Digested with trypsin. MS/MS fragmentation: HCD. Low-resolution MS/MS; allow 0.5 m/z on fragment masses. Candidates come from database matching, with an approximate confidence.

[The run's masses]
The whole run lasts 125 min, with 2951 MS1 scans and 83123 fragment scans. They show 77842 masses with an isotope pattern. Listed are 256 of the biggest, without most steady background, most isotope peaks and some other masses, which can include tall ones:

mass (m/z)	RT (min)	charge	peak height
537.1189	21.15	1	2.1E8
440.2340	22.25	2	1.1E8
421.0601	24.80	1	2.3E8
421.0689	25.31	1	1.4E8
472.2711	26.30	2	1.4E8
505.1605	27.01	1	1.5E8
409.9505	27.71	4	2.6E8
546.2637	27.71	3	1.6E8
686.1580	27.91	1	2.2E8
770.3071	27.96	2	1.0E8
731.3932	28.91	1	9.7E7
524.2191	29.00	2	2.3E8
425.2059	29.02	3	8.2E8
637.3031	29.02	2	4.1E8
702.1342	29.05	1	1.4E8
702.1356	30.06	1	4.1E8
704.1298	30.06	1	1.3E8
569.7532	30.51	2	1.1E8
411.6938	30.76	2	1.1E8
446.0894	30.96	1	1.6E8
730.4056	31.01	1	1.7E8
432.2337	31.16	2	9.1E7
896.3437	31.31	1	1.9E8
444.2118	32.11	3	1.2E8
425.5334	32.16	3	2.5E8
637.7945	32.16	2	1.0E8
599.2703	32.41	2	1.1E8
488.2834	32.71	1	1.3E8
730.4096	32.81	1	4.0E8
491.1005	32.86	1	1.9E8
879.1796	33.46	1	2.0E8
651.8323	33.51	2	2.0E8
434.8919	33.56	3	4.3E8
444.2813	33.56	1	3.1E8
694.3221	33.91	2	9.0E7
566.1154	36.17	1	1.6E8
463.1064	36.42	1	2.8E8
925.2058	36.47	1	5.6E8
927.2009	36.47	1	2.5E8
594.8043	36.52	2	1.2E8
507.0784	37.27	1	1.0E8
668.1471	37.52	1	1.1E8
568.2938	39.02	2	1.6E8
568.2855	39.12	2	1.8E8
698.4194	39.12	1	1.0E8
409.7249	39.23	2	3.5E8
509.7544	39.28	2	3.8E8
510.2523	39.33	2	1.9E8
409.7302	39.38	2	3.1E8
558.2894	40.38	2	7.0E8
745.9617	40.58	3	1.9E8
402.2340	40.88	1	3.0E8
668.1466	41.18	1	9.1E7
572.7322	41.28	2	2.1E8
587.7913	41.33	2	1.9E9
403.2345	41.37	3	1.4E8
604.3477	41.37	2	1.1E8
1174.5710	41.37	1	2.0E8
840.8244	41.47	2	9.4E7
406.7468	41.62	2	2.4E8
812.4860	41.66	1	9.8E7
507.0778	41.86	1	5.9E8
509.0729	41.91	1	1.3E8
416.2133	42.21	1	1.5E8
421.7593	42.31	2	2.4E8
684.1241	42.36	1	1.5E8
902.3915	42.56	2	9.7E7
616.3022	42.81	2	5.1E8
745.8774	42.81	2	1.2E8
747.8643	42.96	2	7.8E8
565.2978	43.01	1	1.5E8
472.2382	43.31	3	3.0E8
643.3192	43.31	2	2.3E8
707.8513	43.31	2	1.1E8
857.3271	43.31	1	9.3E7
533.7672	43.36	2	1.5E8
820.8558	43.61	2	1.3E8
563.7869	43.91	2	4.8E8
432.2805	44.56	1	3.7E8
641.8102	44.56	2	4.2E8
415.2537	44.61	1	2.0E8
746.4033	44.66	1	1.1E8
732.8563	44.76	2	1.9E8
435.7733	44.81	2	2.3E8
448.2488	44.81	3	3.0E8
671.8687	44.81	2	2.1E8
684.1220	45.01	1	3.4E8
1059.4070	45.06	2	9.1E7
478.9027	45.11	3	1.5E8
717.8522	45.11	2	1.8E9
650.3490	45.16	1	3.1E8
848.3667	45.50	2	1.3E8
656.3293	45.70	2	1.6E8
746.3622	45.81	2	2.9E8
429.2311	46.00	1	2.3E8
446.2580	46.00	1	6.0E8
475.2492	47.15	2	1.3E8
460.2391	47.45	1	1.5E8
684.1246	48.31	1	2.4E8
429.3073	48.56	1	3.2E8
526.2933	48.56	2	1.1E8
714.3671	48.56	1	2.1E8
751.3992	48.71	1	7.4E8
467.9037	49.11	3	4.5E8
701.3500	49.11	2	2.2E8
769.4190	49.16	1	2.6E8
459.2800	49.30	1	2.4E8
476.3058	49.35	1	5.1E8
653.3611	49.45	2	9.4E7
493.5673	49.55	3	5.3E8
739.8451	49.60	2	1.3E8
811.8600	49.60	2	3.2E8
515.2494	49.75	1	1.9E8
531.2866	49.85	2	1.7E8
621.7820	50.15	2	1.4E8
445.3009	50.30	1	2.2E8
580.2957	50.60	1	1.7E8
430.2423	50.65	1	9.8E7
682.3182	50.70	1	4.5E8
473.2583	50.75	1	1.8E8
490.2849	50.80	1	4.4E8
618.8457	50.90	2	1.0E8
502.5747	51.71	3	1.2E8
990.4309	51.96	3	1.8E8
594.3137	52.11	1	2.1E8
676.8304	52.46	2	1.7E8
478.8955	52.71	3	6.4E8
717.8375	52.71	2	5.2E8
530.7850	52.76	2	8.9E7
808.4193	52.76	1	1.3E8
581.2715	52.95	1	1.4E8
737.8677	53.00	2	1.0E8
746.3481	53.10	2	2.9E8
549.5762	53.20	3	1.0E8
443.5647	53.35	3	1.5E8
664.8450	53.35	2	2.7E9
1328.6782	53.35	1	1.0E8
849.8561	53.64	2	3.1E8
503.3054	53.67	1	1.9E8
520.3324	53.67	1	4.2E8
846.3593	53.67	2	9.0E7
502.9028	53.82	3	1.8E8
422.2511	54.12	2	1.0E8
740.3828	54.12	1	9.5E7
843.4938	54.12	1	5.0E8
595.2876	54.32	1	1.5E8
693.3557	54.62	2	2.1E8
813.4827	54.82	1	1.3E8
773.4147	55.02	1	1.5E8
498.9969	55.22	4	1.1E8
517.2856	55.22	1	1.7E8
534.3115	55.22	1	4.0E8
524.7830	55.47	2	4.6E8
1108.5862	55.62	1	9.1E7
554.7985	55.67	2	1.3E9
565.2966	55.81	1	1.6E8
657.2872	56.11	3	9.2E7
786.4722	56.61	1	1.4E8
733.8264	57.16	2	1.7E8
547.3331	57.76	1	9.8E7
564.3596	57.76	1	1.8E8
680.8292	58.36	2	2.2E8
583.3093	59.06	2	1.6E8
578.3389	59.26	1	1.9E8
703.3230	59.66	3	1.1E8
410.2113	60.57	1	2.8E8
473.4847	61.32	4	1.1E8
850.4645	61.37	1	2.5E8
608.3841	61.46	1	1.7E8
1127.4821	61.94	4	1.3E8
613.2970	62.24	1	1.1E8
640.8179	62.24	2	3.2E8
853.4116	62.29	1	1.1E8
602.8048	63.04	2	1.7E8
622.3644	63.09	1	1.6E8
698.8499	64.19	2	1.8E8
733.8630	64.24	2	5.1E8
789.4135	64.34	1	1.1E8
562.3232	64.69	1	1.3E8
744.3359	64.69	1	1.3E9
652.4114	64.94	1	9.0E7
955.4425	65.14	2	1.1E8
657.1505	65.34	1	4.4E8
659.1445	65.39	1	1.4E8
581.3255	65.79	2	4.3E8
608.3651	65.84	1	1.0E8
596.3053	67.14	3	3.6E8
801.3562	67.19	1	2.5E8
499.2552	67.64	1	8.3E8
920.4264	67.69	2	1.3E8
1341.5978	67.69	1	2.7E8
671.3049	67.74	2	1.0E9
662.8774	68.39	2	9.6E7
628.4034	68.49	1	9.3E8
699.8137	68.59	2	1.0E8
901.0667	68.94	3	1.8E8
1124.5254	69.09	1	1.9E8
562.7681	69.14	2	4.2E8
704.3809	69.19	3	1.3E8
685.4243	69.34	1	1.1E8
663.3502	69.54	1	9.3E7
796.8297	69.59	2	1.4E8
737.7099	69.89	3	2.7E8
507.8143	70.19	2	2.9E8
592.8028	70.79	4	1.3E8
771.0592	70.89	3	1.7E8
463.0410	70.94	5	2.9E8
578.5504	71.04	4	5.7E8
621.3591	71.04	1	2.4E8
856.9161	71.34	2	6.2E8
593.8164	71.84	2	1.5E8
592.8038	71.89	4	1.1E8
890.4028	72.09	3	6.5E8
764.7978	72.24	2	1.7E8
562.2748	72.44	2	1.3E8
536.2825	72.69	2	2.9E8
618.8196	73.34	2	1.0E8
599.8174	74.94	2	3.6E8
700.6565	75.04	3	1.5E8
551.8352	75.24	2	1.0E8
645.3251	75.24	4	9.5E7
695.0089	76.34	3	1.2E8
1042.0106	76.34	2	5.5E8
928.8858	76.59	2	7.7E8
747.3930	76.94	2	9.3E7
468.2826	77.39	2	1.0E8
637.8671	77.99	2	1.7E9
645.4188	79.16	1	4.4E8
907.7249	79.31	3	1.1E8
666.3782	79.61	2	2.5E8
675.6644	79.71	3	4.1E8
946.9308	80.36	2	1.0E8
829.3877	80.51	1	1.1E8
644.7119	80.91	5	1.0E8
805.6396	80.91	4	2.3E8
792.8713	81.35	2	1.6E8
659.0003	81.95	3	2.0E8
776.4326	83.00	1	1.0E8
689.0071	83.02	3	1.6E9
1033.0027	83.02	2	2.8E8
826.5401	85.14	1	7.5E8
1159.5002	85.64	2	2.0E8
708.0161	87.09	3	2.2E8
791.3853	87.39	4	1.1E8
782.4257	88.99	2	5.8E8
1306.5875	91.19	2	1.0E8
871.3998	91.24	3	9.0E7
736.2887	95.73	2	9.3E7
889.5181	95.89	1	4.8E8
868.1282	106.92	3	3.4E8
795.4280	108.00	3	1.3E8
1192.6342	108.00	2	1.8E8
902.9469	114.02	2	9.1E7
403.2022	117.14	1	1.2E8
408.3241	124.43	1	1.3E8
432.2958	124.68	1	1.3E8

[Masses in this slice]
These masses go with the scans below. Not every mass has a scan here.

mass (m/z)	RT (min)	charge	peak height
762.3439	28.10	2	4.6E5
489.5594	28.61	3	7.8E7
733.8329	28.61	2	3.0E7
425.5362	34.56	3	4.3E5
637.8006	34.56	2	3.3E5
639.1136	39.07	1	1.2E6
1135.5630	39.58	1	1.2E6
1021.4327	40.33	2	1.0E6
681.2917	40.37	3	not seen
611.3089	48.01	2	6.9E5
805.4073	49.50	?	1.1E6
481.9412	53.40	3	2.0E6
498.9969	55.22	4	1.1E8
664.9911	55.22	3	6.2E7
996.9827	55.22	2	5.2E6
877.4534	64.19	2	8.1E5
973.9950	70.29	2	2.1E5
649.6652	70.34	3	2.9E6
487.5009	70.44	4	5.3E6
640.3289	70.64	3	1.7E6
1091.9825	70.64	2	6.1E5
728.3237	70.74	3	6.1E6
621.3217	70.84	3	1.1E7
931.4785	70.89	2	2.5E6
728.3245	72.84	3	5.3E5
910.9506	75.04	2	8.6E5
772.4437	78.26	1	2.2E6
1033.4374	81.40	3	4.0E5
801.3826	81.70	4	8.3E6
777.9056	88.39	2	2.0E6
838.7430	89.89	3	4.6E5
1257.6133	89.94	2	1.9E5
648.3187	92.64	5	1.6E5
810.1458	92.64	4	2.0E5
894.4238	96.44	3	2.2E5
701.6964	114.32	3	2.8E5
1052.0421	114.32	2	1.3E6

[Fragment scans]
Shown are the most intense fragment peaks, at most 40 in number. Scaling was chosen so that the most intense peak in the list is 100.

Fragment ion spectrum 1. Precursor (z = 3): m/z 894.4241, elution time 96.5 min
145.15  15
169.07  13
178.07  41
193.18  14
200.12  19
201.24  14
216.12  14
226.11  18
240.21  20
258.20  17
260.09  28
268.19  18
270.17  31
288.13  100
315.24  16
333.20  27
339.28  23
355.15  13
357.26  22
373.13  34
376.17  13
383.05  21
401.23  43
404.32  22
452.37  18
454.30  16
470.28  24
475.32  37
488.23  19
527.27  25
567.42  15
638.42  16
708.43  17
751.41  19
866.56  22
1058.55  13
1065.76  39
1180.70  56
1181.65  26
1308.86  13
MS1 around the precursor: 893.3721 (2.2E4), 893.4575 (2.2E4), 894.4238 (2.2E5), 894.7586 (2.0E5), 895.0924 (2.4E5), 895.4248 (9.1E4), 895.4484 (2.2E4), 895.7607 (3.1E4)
First choice: [Carbamidomethyl]-DDLSGYVDPGLALQDAQDLYAAGEK, 65%; or something else, 35%
Identified fragments: a1 (145.15) | y2-18 (258.20) | a2 (260.09) | b2-18 (270.17) | b2 (288.13) | y3-18 (315.24) | y3 (333.20) | a3 (373.13) | y7^2 (376.17) | b3 (401.23) | y4 (404.32) | b4-18 (470.28) | y5 (475.32) | b4 (488.23) | b5-18 (527.27) | y6 (638.42) | b6 (708.43) | y7 (751.41) | y8 (866.56) | b10-18 (1058.55) | y10 (1065.76) | y11 (1180.70) | y11 iso1 (1181.65)

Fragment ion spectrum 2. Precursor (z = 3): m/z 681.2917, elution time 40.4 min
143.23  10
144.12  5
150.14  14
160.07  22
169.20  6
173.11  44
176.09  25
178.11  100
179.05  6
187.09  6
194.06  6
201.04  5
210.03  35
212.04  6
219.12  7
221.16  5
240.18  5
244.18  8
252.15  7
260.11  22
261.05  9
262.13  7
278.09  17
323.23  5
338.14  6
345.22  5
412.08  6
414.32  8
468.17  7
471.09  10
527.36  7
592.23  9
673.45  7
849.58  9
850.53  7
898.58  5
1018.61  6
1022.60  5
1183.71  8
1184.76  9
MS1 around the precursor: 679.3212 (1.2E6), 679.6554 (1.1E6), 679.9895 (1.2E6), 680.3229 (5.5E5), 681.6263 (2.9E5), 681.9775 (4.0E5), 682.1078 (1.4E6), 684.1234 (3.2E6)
First choice: C[Carbamidomethyl]PSSC[Carbamidomethyl]PATC[Carbamidomethyl]PPKPPTC[Carbamidomethyl]APG, 80%; or something else, 20%
Identified fragments: y2 (173.11) | b2-18 (240.18) | y3 (244.18) | b3 (345.22) | b5 (592.23) | y16^2 (849.58)

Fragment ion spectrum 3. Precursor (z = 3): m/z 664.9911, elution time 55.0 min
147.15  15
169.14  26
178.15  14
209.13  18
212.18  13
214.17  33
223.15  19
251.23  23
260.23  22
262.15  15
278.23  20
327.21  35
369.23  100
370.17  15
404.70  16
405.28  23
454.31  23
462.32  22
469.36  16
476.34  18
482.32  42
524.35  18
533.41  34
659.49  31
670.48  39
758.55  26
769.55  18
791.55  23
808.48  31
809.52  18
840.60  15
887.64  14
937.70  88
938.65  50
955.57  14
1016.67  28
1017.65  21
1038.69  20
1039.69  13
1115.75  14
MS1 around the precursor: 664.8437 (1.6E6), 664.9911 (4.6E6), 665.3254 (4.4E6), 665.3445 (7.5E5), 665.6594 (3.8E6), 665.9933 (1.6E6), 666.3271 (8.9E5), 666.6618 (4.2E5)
First choice: AC[Carbamidomethyl]HLPNDFTPAVHASLDK, 99%
Identified fragments: y1 (147.15) | b2-18 (214.17) | y2 (262.15) | b3 (369.23) | b3 iso1 (370.17) | b7^2 (404.70) | a4 (454.31) | y4 (462.32) | y9^2 (469.36) | b4 (482.32) | y5 (533.41) | y6 (670.48) | y7 (769.55) | b7 (808.48) | b7 iso1 (809.52) | y8 (840.60) | y9 (937.70) | y9 iso1 (938.65) | b8 (955.57) | y10 (1038.69) | y10 iso1 (1039.69)

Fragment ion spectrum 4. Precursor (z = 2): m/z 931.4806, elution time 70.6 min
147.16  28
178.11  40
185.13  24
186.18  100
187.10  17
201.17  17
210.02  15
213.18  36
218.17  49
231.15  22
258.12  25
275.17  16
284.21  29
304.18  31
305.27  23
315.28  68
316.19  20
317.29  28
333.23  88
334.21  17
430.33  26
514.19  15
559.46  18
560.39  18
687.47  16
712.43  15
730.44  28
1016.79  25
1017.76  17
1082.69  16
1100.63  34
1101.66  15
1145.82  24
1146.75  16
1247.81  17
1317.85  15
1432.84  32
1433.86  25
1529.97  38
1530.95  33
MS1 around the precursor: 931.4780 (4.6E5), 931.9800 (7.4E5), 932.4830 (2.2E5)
First choice: GKFPDATETDLQELVAK, 99%
Identified fragments: y1 (147.16) | b2 (186.18) | y2-17 (201.17) | y2 (218.17) | b3-18 (315.28) | y3 (317.29) | b3 (333.23) | b4 or y4 (430.33) | y5 (559.46) | y6 (687.47) | y9 (1016.79) | y9 iso1 (1017.76) | y10 (1145.82) | y10 iso1 (1146.75) | y12 (1317.85) | y13 (1432.84) | y13 iso1 (1433.86) | y14 (1529.97) | y14 iso1 (1530.95)

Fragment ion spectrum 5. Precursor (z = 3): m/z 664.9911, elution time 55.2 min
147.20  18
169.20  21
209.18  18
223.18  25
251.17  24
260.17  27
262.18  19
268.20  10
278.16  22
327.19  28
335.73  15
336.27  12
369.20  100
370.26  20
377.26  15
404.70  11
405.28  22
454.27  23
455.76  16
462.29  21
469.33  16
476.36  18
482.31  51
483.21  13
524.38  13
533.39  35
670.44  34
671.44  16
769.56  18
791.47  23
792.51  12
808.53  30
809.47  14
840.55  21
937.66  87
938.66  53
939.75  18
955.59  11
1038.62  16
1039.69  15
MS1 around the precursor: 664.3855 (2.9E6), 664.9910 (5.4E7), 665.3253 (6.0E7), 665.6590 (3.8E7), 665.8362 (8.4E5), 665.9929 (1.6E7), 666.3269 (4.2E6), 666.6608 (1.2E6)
Same precursor as scan 3 and at about the same time. Recurring here: scan 3's y4, y5, y6, y7, y8, y9, y9^2 and y10.
First choice: AC[Carbamidomethyl]HLPNDFTPAVHASLDK, 99%
Identified fragments: y1 (147.20) | y2 (262.18) | y6^2 (335.73) | b3 (369.20) | b3 iso1 (370.26) | b7^2 (404.70) | a4 (454.27) | y4 (462.29) | y9^2 (469.33) | b4 (482.31) | b4 iso1 (483.21) | y5 (533.39) | y6 (670.44) | y6 iso1 (671.44) | y7 (769.56) | b7-17 (791.47) | b7-17 iso1 (792.51) | b7 (808.53) | b7 iso1 (809.47) | y8 (840.55) | y9 (937.66) | y9 iso1 (938.66) | b8 (955.59) | y10 (1038.62)

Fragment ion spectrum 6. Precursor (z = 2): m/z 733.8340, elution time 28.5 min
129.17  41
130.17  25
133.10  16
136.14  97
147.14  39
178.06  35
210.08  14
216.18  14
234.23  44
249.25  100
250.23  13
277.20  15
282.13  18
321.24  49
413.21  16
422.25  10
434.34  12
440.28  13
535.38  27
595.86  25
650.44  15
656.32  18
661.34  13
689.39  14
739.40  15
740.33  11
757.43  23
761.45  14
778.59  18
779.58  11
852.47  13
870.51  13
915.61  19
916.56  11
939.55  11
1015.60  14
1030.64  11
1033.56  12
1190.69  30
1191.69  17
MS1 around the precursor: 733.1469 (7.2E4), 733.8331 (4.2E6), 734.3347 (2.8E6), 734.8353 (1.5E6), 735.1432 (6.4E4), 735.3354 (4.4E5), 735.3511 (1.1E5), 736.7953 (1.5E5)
First choice: YIC[Carbamidomethyl]DHQDTLSSK, 99%
Identified fragments: y1-18 (129.17) | y1 (147.14) | y2-18 (216.18) | y2 (234.23) | a2 (249.25) | b2 (277.20) | y3 (321.24) | y4 (434.34) | y5 (535.38) | y10^2 (595.86) | y6 (650.44) | a5 (661.34) | b5 (689.39) | y7-17 (761.45) | y7 (778.59) | y7 iso1 (779.58) | y8 (915.61) | y8 iso1 (916.56) | y9 (1030.64) | b8 (1033.56) | y10 (1190.69) | y10 iso1 (1191.69)

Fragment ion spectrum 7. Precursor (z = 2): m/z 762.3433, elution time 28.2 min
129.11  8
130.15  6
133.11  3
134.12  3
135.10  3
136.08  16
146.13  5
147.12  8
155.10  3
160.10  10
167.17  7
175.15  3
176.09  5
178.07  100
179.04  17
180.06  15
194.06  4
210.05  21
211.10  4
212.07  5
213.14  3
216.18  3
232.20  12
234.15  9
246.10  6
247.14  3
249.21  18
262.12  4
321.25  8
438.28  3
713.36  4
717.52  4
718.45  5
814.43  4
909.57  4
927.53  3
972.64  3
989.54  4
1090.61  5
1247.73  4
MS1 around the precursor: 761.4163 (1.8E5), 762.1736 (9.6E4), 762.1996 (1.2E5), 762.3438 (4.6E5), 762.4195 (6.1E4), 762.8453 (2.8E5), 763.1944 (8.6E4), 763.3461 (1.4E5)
First choice: YIC[Carbamidomethyl]DH[Carbamidomethyl]QDTLSSK, 45%; or [Carbamidomethyl]-YIC[Carbamidomethyl]DHQDTLSSK, 15%; or YIC[Carbamidomethyl]DHQD[Carbamidomethyl]TLSSK, 10%; or something else, 30%
The site of the modification is ambiguous.
Identified fragments (best match): y1-18 (129.11) | y1 (147.12) | y2-18 (216.18) | y2 (234.15) | a2 (249.21) | y3 (321.25) | a5 (718.45) | b7 (989.54) | b8 (1090.61) | y10 (1247.73)

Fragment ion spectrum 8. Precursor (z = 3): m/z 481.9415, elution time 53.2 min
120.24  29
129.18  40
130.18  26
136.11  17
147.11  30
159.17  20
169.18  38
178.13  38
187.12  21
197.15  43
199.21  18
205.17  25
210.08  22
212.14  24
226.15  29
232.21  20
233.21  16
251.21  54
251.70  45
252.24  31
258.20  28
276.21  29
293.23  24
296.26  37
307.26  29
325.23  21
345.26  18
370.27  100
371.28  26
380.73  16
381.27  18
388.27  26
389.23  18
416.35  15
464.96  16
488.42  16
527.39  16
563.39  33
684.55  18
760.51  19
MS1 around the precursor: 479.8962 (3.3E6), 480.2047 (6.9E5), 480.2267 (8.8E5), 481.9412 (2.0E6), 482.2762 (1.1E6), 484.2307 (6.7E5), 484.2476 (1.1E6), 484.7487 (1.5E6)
First choice: HLHPQFPVVIEK, 99%
Identified fragments: immonium F (120.24) | y1-18 (129.18) | y1 (147.11) | b2 (251.21) | y2-18 (258.20) | y2 (276.21) | b5^2 (307.26) | b3-18 (370.27) | b3-18 iso1 (371.28) | b6^2 (380.73) | b3 (388.27) | y7^2 (416.35) | y4 (488.42) | y6 (684.55) | b6 (760.51)

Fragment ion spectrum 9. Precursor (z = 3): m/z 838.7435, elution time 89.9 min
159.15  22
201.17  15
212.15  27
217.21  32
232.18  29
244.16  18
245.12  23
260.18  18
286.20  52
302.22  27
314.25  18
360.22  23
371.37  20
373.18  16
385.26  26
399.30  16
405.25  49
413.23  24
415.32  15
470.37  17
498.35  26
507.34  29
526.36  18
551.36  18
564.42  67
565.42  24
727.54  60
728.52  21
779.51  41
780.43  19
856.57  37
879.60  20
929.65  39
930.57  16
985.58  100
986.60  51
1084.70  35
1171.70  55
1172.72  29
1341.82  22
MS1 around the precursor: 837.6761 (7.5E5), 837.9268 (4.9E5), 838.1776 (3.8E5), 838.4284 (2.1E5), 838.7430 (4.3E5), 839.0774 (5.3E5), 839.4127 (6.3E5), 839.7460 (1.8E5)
First choice: IGDLVSTDQPFGLSVEEYGFQGR, 99%
Identified fragments: y2 (232.18) | b3 (286.20) | y3 (360.22) | a4 (371.37) | b4 (399.30) | a5 (470.37) | b5 (498.35) | y4 (507.34) | y5 (564.42) | y5 iso1 (565.42) | y6 (727.54) | y6 iso1 (728.52) | y7 (856.57) | b9 (929.65) | b9 iso1 (930.57) | y8 (985.58) | y8 iso1 (986.60) | y9 (1084.70) | y10 (1171.70) | y12 (1341.82)

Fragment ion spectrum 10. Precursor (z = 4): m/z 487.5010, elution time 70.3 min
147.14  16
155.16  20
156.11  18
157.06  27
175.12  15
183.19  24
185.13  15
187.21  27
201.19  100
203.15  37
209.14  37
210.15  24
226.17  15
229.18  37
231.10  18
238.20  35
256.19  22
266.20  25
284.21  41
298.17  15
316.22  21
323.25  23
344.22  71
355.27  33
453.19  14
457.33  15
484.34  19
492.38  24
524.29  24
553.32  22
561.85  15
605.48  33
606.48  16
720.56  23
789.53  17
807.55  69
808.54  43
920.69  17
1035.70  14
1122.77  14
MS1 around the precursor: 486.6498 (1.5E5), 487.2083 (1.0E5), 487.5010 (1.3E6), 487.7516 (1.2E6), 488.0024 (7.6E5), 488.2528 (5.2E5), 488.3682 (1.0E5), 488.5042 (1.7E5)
First choice: LDDLPGTLSDLSDLHAHK, 99%
Identified fragments: y1 (147.14) | a2 (201.19) | b2 (229.18) | y2-18 (266.20) | y2 (284.21) | a3 (316.22) | b3 (344.22) | y3 (355.27) | b4 (457.33) | y4 (492.38) | y10^2 or b11-18^2 (561.85) | y5 (605.48) | y5 iso1 (606.48) | y6 (720.56) | y7-18 (789.53) | y7 (807.55) | y7 iso1 (808.54) | y8 (920.69) | y9 (1035.70) | y10 (1122.77)

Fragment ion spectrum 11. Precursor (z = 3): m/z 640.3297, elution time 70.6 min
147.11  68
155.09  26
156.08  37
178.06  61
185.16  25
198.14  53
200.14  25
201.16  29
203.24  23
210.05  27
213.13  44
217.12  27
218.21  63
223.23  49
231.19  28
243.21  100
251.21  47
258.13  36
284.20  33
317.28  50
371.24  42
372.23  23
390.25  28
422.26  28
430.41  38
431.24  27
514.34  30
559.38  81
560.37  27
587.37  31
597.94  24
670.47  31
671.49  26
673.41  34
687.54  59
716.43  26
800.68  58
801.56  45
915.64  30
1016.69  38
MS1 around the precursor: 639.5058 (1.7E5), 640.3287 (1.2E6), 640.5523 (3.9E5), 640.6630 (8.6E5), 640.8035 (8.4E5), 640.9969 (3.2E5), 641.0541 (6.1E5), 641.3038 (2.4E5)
First choice: [Carbamidomethyl]-GKFPDATETDLQELVAK, 50%; or GK[Carbamidomethyl]FPDATETDLQELVAK, 25%; or something else, 25%
The site of the modification is ambiguous.
Identified fragments (best match): y1 (147.11) | y2-18 (200.14) | y2-17 (201.16) | y2 (218.21) | b2 (243.21) | y3 (317.28) | b3 (390.25) | y4 (430.41) | y5 (559.38) | b6 (673.41) | y6 (687.54) | y7 (800.68) | y8 (915.64) | y9 (1016.69)

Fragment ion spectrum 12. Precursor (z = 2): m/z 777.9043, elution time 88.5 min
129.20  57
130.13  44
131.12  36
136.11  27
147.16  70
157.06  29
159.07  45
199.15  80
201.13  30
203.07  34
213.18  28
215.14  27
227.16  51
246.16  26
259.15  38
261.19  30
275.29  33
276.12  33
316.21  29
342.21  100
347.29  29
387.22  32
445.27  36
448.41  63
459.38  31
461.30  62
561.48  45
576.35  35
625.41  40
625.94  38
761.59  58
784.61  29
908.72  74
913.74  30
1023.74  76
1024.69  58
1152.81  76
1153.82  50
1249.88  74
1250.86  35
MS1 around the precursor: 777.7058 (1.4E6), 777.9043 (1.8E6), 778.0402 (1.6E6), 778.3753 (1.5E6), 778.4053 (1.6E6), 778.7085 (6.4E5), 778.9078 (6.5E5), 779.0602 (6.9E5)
First choice: SAFPEDFSILTTVK, 99%
Identified fragments: y1-18 (129.20) | y1 (147.16) | b2 (159.07) | y2 (246.16) | y3 (347.29) | y4 (448.41) | y5 (561.48) | y11^2 (625.41) | y7 (761.59) | y8 (908.72) | y9 (1023.74) | y9 iso1 (1024.69) | y10 (1152.81) | y10 iso1 (1153.82) | y11 (1249.88) | y11 iso1 (1250.86)

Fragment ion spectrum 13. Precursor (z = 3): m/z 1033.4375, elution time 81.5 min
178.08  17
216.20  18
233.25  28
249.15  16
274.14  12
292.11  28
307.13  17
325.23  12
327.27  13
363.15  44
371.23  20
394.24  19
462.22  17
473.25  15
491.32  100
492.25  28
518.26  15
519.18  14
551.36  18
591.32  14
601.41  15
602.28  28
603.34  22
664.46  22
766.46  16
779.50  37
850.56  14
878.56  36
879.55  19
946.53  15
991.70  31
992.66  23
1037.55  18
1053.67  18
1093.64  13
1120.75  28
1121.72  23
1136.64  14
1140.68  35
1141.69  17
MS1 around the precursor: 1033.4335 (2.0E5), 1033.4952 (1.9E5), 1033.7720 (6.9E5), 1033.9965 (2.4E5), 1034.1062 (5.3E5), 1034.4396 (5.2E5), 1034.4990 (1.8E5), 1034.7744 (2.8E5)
First choice: C[Carbamidomethyl]MAVEGDNC[Carbamidomethyl]VFDGVIYQSGETFQPSC[Carbamidomethyl]K, 99%
Identified fragments: b2-18 (274.14) | b2 (292.11) | y2 (307.13) | b3 (363.15) | y3 (394.24) | b4 (462.22) | y4-18 (473.25) | y4 (491.32) | y4 iso1 (492.25) | b5 (591.32) | y5-18 (601.41) | y5-17 (602.28) | y6 (766.46) | b9 (1037.55) | y9 (1053.67) | b10 (1136.64) | y10 (1140.68) | y10 iso1 (1141.69)

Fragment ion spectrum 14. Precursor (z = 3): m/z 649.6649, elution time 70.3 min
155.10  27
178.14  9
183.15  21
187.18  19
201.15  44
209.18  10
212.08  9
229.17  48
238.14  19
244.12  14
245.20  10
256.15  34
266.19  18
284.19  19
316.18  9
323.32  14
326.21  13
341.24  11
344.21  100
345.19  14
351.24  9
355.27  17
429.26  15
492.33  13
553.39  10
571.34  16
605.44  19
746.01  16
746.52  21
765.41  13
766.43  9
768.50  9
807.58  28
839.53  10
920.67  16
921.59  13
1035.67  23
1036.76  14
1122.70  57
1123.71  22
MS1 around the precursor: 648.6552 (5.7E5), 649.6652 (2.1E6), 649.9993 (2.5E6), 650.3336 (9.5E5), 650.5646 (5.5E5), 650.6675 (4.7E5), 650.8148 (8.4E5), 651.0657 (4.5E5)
Same neutral mass as scan 10, in a different charge state and at about the same time. The peaks in common include scan 10's y2, y3, y4, y5, y7, y8, y9 and y10.
First choice: LDDLPGTLSDLSDLHAHK, 99%
Identified fragments: y3^2 (178.14) | a2 (201.15) | b2 (229.17) | y2-18 (266.19) | y2 (284.19) | a3 (316.18) | b3-18 (326.21) | b3 (344.21) | y3 (355.27) | a4 (429.26) | y4 (492.33) | y5 (605.44) | y14^2 (746.01) | y7 (807.58) | y8 (920.67) | y9 (1035.67) | y9 iso1 (1036.76) | y10 (1122.70) | y10 iso1 (1123.71)

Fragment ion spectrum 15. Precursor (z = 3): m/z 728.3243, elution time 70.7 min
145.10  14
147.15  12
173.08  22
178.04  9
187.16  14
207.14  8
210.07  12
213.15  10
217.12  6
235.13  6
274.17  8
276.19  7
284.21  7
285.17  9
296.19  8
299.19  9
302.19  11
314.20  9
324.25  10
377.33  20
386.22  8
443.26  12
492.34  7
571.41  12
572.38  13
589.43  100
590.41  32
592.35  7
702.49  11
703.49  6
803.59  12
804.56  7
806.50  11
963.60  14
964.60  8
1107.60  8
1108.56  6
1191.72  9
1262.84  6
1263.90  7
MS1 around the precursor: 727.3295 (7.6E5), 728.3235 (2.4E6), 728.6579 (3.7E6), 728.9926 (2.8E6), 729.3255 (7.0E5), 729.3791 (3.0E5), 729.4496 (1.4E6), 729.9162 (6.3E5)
First choice: DGESFTFHADIC[Carbamidomethyl]TLPDTEK, 99%
Identified fragments: a2 (145.10) | y1 (147.15) | b2 (173.08) | a3 (274.17) | y2 (276.19) | b3-18 (284.21) | b3-17 (285.17) | b3 (302.19) | y3 (377.33) | y4 (492.34) | y5-18 (571.41) | y5-17 (572.38) | y5 (589.43) | y5 iso1 (590.41) | y6 (702.49) | y7 (803.59) | y7 iso1 (804.56) | y8 (963.60) | y8 iso1 (964.60) | b10 (1107.60) | b10 iso1 (1108.56) | y10 (1191.72) | y11 (1262.84)

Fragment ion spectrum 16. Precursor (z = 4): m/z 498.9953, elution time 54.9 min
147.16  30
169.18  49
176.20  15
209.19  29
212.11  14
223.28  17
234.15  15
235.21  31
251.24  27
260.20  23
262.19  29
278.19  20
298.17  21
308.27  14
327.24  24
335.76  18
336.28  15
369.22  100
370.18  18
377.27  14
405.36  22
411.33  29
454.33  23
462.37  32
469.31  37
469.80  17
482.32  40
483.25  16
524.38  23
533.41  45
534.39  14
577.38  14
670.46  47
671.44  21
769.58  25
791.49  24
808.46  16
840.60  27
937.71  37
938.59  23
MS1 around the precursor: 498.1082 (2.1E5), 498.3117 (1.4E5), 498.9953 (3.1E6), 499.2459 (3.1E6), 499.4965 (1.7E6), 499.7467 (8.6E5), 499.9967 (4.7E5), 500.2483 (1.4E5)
The same neutral mass as scan 3, in a different charge state and at about the same time. Recurring here: that scan's y2, y4, y5, y6, y7, y8, y9 and y9^2.
First choice: AC[Carbamidomethyl]HLPNDFTPAVHASLDK, 99%
Identified fragments: y1 (147.16) | y2 (262.19) | y6^2 (335.76) | b3 (369.22) | b3 iso1 (370.18) | a4 (454.33) | y4 (462.37) | y9^2 (469.31) | b4 (482.32) | b4 iso1 (483.25) | y5 (533.41) | y5 iso1 (534.39) | b10^2 (577.38) | y6 (670.46) | y6 iso1 (671.44) | y7 (769.58) | b7-17 (791.49) | b7 (808.46) | y8 (840.60) | y9 (937.71) | y9 iso1 (938.59)

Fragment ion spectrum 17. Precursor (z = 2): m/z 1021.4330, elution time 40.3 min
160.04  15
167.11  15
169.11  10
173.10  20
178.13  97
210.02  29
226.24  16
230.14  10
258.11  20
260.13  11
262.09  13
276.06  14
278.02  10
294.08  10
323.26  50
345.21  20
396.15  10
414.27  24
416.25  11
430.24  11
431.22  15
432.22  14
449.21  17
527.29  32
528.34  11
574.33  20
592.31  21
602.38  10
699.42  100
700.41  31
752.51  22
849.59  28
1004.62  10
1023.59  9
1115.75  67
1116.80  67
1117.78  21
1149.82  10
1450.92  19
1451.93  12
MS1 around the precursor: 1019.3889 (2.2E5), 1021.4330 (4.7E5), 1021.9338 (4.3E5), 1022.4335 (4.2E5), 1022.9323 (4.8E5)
First choice: C[Carbamidomethyl]PSSC[Carbamidomethyl]PATC[Carbamidomethyl]PPKPPTC[Carbamidomethyl]APG, 90%
Identified fragments: y2 (173.10) | y3-18 (226.24) | a2 (230.14) | b2 (258.11) | b3 (345.21) | b4-18 (414.27) | b5-18 (574.33) | b5 (592.31) | y6 (602.38) | y7 (699.42) | y7 iso1 (700.41) | y16^2 (849.59) | y10-17 (1004.62) | y14 (1450.92) | y14 iso1 (1451.93)

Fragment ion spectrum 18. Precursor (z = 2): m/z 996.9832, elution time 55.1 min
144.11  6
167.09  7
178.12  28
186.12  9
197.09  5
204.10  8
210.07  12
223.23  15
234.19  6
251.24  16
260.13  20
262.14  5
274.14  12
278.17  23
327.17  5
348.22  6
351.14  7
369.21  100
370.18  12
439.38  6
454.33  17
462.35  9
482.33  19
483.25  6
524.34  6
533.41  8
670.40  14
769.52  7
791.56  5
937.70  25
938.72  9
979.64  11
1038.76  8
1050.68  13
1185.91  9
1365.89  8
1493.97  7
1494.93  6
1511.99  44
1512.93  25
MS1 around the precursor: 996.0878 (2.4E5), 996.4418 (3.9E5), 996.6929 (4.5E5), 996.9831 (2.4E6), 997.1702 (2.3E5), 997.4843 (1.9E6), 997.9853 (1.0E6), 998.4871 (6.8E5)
The same neutral mass as scan 16, in a different charge state and at about the same time. Recurring here: that scan's b3, b4, y2, y4, y5, y6, y7 and y9.
First choice: AC[Carbamidomethyl]HLPNDFTPAVHASLDK, 99%
Identified fragments: a2 (204.10) | y2 (262.14) | b3-18 (351.14) | b3 (369.21) | b3 iso1 (370.18) | a4 (454.33) | y4 (462.35) | b4 (482.33) | b4 iso1 (483.25) | y5 (533.41) | y6 (670.40) | y7 (769.52) | b7-17 (791.56) | y9 (937.70) | y9 iso1 (938.72) | y10 (1038.76) | y11 (1185.91) | y14-18 (1493.97) | y14 (1511.99) | y14 iso1 (1512.93)

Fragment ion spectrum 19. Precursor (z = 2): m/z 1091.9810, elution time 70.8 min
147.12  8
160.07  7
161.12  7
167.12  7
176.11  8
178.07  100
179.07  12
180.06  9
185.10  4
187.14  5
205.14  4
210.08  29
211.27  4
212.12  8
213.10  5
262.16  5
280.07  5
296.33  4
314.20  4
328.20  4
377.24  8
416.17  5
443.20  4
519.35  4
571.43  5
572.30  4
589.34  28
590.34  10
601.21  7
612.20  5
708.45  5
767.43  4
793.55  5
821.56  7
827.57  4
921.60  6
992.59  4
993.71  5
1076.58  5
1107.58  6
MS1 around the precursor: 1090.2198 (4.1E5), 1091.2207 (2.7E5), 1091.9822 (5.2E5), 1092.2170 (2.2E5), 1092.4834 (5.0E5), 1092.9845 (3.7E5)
The same neutral mass as scan 15, in a different charge state and at about the same time. Recurring here: that scan's b10, y1, y3 and y5.
First choice: DGESFTFHADIC[Carbamidomethyl]TLPDTEK, 80%; or something else, 20%
Identified fragments: y1 (147.12) | y3 (377.24) | y5 (589.34) | y5 iso1 (590.34) | b9 (992.59) | y9 (1076.58) | b10 (1107.58)

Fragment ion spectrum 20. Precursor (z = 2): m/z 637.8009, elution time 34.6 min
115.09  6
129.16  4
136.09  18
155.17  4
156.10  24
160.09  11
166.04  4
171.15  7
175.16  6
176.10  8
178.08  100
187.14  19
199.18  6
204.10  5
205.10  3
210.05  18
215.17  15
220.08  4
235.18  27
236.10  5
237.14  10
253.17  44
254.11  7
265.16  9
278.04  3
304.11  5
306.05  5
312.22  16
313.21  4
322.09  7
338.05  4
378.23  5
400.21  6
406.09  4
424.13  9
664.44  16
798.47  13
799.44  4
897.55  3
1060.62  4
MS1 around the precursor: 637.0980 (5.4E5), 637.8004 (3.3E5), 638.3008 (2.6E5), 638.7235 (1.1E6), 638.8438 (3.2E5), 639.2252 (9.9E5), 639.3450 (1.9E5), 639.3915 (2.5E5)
First choice: TLYVPNC[Carbamidomethyl]DHR, 99%
Identified fragments: immonium Y (136.09) | y1 (175.16) | a2 (187.14) | b2 (215.17) | y2 (312.22) | b3 (378.23) | y6 (798.47) | y6 iso1 (799.44) | y7 (897.55) | y8 (1060.62)

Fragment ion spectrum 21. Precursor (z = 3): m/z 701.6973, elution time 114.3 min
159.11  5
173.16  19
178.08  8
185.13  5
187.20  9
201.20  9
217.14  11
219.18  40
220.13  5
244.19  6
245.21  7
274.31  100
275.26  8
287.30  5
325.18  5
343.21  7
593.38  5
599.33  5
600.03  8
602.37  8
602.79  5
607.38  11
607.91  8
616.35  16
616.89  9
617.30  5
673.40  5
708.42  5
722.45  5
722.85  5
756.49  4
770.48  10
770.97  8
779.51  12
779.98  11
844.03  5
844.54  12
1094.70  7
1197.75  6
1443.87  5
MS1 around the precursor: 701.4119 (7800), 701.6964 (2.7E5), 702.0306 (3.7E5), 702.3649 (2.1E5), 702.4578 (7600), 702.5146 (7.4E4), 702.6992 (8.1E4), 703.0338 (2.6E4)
First choice: FPSGTFEQISHLVNEVVSL, 90%
Identified fragments: y2-18 (201.20) | a2 (217.14) | y2 (219.18) | b2 (245.21) | b11-18^2 (607.38) | b11^2 (616.35) | b13^2 (722.45) | b14-18^2 (770.48) | b14^2 (779.51) | b15^2 (844.03) | b10 (1094.70) | b13 (1443.87)

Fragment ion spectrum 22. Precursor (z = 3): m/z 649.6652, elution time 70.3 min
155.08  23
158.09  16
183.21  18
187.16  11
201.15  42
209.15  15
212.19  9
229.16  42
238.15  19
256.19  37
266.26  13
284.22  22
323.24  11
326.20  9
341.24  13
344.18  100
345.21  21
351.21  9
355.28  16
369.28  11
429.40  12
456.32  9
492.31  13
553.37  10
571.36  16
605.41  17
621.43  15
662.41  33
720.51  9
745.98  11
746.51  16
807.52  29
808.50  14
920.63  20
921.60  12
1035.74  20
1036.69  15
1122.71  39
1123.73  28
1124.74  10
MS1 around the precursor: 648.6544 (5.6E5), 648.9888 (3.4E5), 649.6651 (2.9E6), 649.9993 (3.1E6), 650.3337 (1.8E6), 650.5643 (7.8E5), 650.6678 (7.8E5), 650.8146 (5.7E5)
Same precursor as scan 14 and at about the same time. Recurring here: that scan's b3, y2, y3, y4, y5, y8, y10 and y14^2.
First choice: LDDLPGTLSDLSDLHAHK, 99%
Identified fragments: a2 (201.15) | b2 (229.16) | y2-18 (266.26) | y2 (284.22) | b3-18 (326.20) | b3 (344.18) | y3 (355.28) | y4 (492.31) | y5 (605.41) | y6 (720.51) | y14^2 (745.98) | y7 or b8-18 (807.52) | y8 (920.63) | y8 iso1 (921.60) | y10 (1122.71) | y10 iso1 (1123.73)

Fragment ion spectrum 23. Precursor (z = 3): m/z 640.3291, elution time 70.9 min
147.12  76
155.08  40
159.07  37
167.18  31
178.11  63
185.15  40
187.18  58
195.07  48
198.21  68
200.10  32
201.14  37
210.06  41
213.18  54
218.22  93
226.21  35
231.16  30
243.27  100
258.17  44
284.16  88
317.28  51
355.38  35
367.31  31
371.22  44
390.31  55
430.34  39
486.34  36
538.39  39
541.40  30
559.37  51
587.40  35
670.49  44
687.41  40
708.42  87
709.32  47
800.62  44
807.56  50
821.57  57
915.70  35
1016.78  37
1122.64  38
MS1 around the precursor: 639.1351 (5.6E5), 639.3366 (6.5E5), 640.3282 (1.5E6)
Against scan 4, this peptide measures about 57.02 Da heavier. The peaks in common include that scan's y1, y2, y3, y5 and y6. Shifted by that mass: scan 4's b2 to 243.27, b3 to 390.31.
First choice: [Carbamidomethyl]-GKFPDATETDLQELVAK, 65%; or GK[Carbamidomethyl]FPDATETDLQELVAK, 10%; or something else, 25%
The site of the modification is ambiguous.
Identified fragments (best match): y1 (147.12) | y2 (218.22) | b2 (243.27) | y3 (317.28) | b3 (390.31) | y4 (430.34) | y5 (559.37) | y6 (687.41) | y7 (800.62) | y8 (915.70)

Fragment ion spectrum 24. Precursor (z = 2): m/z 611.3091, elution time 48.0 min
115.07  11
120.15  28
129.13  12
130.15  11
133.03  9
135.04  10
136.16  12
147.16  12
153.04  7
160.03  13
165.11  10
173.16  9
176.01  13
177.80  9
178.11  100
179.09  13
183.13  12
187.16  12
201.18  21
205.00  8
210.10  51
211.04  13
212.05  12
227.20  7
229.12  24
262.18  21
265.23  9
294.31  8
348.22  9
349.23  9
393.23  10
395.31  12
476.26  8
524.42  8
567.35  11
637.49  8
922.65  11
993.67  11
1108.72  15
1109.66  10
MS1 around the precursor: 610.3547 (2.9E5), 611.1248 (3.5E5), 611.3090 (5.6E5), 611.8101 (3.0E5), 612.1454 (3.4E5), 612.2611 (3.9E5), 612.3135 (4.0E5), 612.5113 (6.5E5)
First choice: IDAGNNLETFK, 99%
Identified fragments: immonium F (120.15) | y1-18 (129.13) | y1 (147.16) | a2 (201.18) | b2 (229.12) | y2 (294.31) | y3 (395.31) | y4 (524.42) | b6-18 (567.35) | y5 (637.49) | y8 (922.65) | y9 (993.67) | y10 (1108.72) | y10 iso1 (1109.66)

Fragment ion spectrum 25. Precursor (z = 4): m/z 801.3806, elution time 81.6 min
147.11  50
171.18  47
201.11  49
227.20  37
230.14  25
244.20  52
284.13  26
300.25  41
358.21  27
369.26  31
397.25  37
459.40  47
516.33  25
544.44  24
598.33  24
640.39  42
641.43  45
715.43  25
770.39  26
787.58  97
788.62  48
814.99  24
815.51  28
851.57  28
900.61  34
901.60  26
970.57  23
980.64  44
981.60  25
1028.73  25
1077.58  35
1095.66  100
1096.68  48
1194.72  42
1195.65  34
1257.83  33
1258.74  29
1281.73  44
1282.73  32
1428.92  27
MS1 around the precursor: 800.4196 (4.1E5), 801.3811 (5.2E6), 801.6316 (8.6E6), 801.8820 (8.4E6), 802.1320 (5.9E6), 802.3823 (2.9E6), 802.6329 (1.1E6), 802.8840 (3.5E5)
First choice: SENKLVVDPDTYTWVAHGLTEEFGDDHK, 25%; or something else, 75%
Identified fragments: y1 (147.11) | b4^2 (230.14) | y2 (284.13) | b4 (459.40) | a5 (544.44) | b7 (770.39) | y9 (1077.58)

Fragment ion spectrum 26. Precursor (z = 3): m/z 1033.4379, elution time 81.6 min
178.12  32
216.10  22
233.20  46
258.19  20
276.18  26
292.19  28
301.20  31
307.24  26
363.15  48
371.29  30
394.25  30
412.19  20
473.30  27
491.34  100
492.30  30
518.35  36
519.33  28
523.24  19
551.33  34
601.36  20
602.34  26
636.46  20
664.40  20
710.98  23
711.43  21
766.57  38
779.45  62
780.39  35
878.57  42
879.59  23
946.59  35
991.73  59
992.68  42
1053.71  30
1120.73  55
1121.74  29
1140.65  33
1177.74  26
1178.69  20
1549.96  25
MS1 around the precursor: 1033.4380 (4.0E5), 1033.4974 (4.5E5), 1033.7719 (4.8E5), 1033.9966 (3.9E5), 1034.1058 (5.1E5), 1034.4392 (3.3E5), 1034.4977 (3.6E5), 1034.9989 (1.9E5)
The same precursor as scan 13 and at about the same time. Recurring here: that scan's b2, b3, y2, y3, y4, y6, y9 and y10.
First choice: C[Carbamidomethyl]MAVEGDNC[Carbamidomethyl]VFDGVIYQSGETFQPSC[Carbamidomethyl]K, 90%
Identified fragments: b2 (292.19) | y2 (307.24) | b3 (363.15) | y3 (394.25) | y4-18 (473.30) | y4 (491.34) | y4 iso1 (492.30) | y5-18 (601.36) | y5-17 (602.34) | y6 (766.57) | y9 (1053.71) | y10 (1140.65)

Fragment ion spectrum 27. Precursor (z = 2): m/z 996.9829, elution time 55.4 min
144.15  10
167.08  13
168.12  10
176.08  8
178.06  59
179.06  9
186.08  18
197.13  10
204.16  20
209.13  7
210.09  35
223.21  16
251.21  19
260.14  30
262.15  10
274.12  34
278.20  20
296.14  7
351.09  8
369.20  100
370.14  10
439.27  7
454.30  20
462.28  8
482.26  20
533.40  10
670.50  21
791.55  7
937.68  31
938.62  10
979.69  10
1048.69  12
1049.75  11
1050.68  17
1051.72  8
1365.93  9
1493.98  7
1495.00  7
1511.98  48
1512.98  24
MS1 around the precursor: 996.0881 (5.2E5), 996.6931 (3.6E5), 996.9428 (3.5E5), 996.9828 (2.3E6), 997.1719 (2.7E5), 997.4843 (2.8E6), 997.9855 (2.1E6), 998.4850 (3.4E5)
Same neutral mass as scan 3, at another charge and at about the same time. Shared peaks include scan 3's b3, b4, y2, y4, y5, y6 and y9.
First choice: AC[Carbamidomethyl]HLPNDFTPAVHASLDK, 90%
Identified fragments: a2 (204.16) | y2 (262.15) | b3-18 (351.09) | b3 (369.20) | b3 iso1 (370.14) | a4 (454.30) | y4 (462.28) | b4 (482.26) | y5 (533.40) | y6 (670.50) | b7-17 (791.55) | y9 (937.68) | y14-18 (1493.98) | y14-17 (1495.00) | y14 (1511.98) | y14 iso1 (1512.98)

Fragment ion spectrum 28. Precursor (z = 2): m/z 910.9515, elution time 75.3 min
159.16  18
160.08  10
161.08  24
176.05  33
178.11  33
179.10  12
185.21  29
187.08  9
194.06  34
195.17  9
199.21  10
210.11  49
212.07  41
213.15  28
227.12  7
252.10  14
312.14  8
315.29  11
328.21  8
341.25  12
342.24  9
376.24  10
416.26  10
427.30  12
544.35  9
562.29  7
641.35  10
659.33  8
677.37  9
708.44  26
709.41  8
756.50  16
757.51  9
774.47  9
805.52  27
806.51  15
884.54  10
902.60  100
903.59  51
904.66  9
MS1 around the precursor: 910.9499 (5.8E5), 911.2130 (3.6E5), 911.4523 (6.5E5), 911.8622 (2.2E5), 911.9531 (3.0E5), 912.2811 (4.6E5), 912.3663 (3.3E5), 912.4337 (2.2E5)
First choice: LVVDETYVPPPFSDDK, 90%
Identified fragments: a2 (185.21) | b3 (312.14) | b4 (427.30) | y6 (708.44) | y6 iso1 (709.41) | y7 (805.52) | y7 iso1 (806.51) | y8-18 (884.54)

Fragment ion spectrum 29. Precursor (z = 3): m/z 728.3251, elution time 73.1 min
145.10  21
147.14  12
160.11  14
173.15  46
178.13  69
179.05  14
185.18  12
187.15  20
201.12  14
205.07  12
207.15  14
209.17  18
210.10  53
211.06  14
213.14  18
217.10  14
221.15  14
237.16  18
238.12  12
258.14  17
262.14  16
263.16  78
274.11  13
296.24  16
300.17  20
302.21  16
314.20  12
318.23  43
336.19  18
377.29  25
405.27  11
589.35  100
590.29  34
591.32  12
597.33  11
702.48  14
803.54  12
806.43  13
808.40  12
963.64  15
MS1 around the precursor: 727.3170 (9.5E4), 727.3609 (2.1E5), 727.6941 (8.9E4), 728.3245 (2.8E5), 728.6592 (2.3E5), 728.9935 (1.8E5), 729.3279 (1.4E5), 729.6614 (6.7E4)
Same precursor as scan 15, but 2 min later. Recurring here: scan 15's b2, b3, y1, y3, y5, y6, y7 and y8.
First choice: DGESFTFHADIC[Carbamidomethyl]TLPDTEK, 90%
Identified fragments: a2 (145.10) | y1 (147.14) | b2 (173.15) | a3 (274.11) | b3 (302.21) | y3 (377.29) | y5 (589.35) | y5 iso1 (590.29) | y6 (702.48) | y7 (803.54) | y8 (963.64)

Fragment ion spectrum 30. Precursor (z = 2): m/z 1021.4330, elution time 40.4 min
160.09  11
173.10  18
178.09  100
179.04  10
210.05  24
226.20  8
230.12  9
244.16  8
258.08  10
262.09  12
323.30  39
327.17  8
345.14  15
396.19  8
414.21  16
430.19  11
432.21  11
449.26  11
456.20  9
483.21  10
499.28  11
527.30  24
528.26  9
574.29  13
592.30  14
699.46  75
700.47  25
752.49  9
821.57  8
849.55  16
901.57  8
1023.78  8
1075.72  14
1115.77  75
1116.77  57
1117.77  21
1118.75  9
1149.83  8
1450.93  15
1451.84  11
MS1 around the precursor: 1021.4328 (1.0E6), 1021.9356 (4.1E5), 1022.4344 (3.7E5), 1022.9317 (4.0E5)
The same precursor as scan 17 and at about the same time. The peaks in common include scan 17's b2, b3, b5, y2, y7, y14 and y16^2.
First choice: C[Carbamidomethyl]PSSC[Carbamidomethyl]PATC[Carbamidomethyl]PPKPPTC[Carbamidomethyl]APG, 90%
Identified fragments: y2 (173.10) | y3-18 (226.20) | a2 (230.12) | y3 (244.16) | b2 (258.08) | b3-18 (327.17) | b3 (345.14) | b4-18 (414.21) | b4 (432.21) | b5-18 (574.29) | b5 (592.30) | y7 (699.46) | y7 iso1 (700.47) | y16^2 (849.55) | y14 (1450.93) | y14 iso1 (1451.84)

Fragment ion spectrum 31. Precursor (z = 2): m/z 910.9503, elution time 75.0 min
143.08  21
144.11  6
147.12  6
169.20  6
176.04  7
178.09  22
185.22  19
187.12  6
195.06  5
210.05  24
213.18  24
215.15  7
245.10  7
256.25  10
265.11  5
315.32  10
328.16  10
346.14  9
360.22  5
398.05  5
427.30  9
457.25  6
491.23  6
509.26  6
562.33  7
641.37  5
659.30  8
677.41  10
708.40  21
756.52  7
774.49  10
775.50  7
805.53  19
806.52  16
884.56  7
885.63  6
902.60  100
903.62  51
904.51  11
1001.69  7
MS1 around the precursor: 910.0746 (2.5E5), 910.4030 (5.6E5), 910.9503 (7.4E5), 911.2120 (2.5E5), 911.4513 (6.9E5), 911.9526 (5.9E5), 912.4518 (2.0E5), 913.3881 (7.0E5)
The same precursor as scan 28 and at about the same time. Shared peaks include scan 28's b4, y6 and y7.
First choice: LVVDETYVPPPFSDDK, 90%
Identified fragments: y1 (147.12) | a2 (185.22) | b2-18 (195.06) | b2 (213.18) | y2-17 (245.10) | y3-17 (360.22) | b4 (427.30) | y6 (708.40) | y7 (805.53) | y8-18 (884.56) | y8 (902.60) | y8 iso1 (903.62) | y9 (1001.69)

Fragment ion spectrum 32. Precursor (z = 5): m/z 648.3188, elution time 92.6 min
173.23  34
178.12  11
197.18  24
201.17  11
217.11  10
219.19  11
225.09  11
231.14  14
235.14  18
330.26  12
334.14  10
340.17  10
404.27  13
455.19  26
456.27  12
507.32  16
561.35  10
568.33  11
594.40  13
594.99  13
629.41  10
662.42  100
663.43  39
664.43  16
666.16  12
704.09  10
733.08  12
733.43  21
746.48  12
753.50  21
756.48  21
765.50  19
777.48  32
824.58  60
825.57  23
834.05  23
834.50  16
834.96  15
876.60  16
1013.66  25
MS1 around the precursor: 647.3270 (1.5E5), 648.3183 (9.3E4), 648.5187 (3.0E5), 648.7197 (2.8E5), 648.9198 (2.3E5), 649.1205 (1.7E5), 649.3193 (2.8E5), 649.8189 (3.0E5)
First choice: [Gln->pyro-Glu]-QLDDLKGAFASLSELHC[Carbamidomethyl]DKLHVDPENFR, 99%
Identified fragments: a2 (197.18) | b2 (225.09) | b3 (340.17) | b4 (455.19) | y8^2 (507.32) | b5 (568.33) | y14^3 (594.40) | y5 (662.42) | y5 iso1 (663.43) | y17^3 (704.09) | y18^3 (733.08) | b7 (753.50) | y12^2 (765.50) | y6 (777.48) | b8 (824.58) | b8 iso1 (825.57) | y13^2 (834.05) | y7 (876.60) | y8 (1013.66)

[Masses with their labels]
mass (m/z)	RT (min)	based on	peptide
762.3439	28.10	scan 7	YIC[Carbamidomethyl]DH[Carbamidomethyl]QDTLSSK (only a guess)
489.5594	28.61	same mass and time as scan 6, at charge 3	YIC[Carbamidomethyl]DHQDTLSSK
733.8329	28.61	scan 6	YIC[Carbamidomethyl]DHQDTLSSK
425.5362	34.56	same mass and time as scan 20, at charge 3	TLYVPNC[Carbamidomethyl]DHR
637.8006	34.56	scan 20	TLYVPNC[Carbamidomethyl]DHR
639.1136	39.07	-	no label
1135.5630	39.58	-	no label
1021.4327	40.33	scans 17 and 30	C[Carbamidomethyl]PSSC[Carbamidomethyl]PATC[Carbamidomethyl]PPKPPTC[Carbamidomethyl]APG
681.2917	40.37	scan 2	C[Carbamidomethyl]PSSC[Carbamidomethyl]PATC[Carbamidomethyl]PPKPPTC[Carbamidomethyl]APG (uncertain)
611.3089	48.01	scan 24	IDAGNNLETFK
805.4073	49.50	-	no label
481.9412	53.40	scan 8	HLHPQFPVVIEK
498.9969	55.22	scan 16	AC[Carbamidomethyl]HLPNDFTPAVHASLDK
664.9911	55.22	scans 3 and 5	AC[Carbamidomethyl]HLPNDFTPAVHASLDK
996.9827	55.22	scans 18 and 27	AC[Carbamidomethyl]HLPNDFTPAVHASLDK
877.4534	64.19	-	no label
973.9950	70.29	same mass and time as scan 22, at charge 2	LDDLPGTLSDLSDLHAHK
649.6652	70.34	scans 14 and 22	LDDLPGTLSDLSDLHAHK
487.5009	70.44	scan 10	LDDLPGTLSDLSDLHAHK
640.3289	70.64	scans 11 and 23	[Carbamidomethyl]-GKFPDATETDLQELVAK (uncertain)
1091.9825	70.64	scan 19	DGESFTFHADIC[Carbamidomethyl]TLPDTEK (uncertain)
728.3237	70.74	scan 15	DGESFTFHADIC[Carbamidomethyl]TLPDTEK
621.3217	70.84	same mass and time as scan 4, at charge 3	GKFPDATETDLQELVAK
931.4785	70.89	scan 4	GKFPDATETDLQELVAK
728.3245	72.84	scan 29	DGESFTFHADIC[Carbamidomethyl]TLPDTEK
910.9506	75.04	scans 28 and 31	LVVDETYVPPPFSDDK
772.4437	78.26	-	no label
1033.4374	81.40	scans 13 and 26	C[Carbamidomethyl]MAVEGDNC[Carbamidomethyl]VFDGVIYQSGETFQPSC[Carbamidomethyl]K
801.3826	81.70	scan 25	SENKLVVDPDTYTWVAHGLTEEFGDDHK (only a guess)
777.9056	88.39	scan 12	SAFPEDFSILTTVK
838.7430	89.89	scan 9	IGDLVSTDQPFGLSVEEYGFQGR
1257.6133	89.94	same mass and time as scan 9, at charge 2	IGDLVSTDQPFGLSVEEYGFQGR
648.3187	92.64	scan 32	[Gln->pyro-Glu]-QLDDLKGAFASLSELHC[Carbamidomethyl]DKLHVDPENFR
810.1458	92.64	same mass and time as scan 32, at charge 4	[Gln->pyro-Glu]-QLDDLKGAFASLSELHC[Carbamidomethyl]DKLHVDPENFR
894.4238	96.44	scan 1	[Carbamidomethyl]-DDLSGYVDPGLALQDAQDLYAAGEK (uncertain)
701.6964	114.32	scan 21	FPSGTFEQISHLVNEVVSL
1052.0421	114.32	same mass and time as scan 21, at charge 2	FPSGTFEQISHLVNEVVSL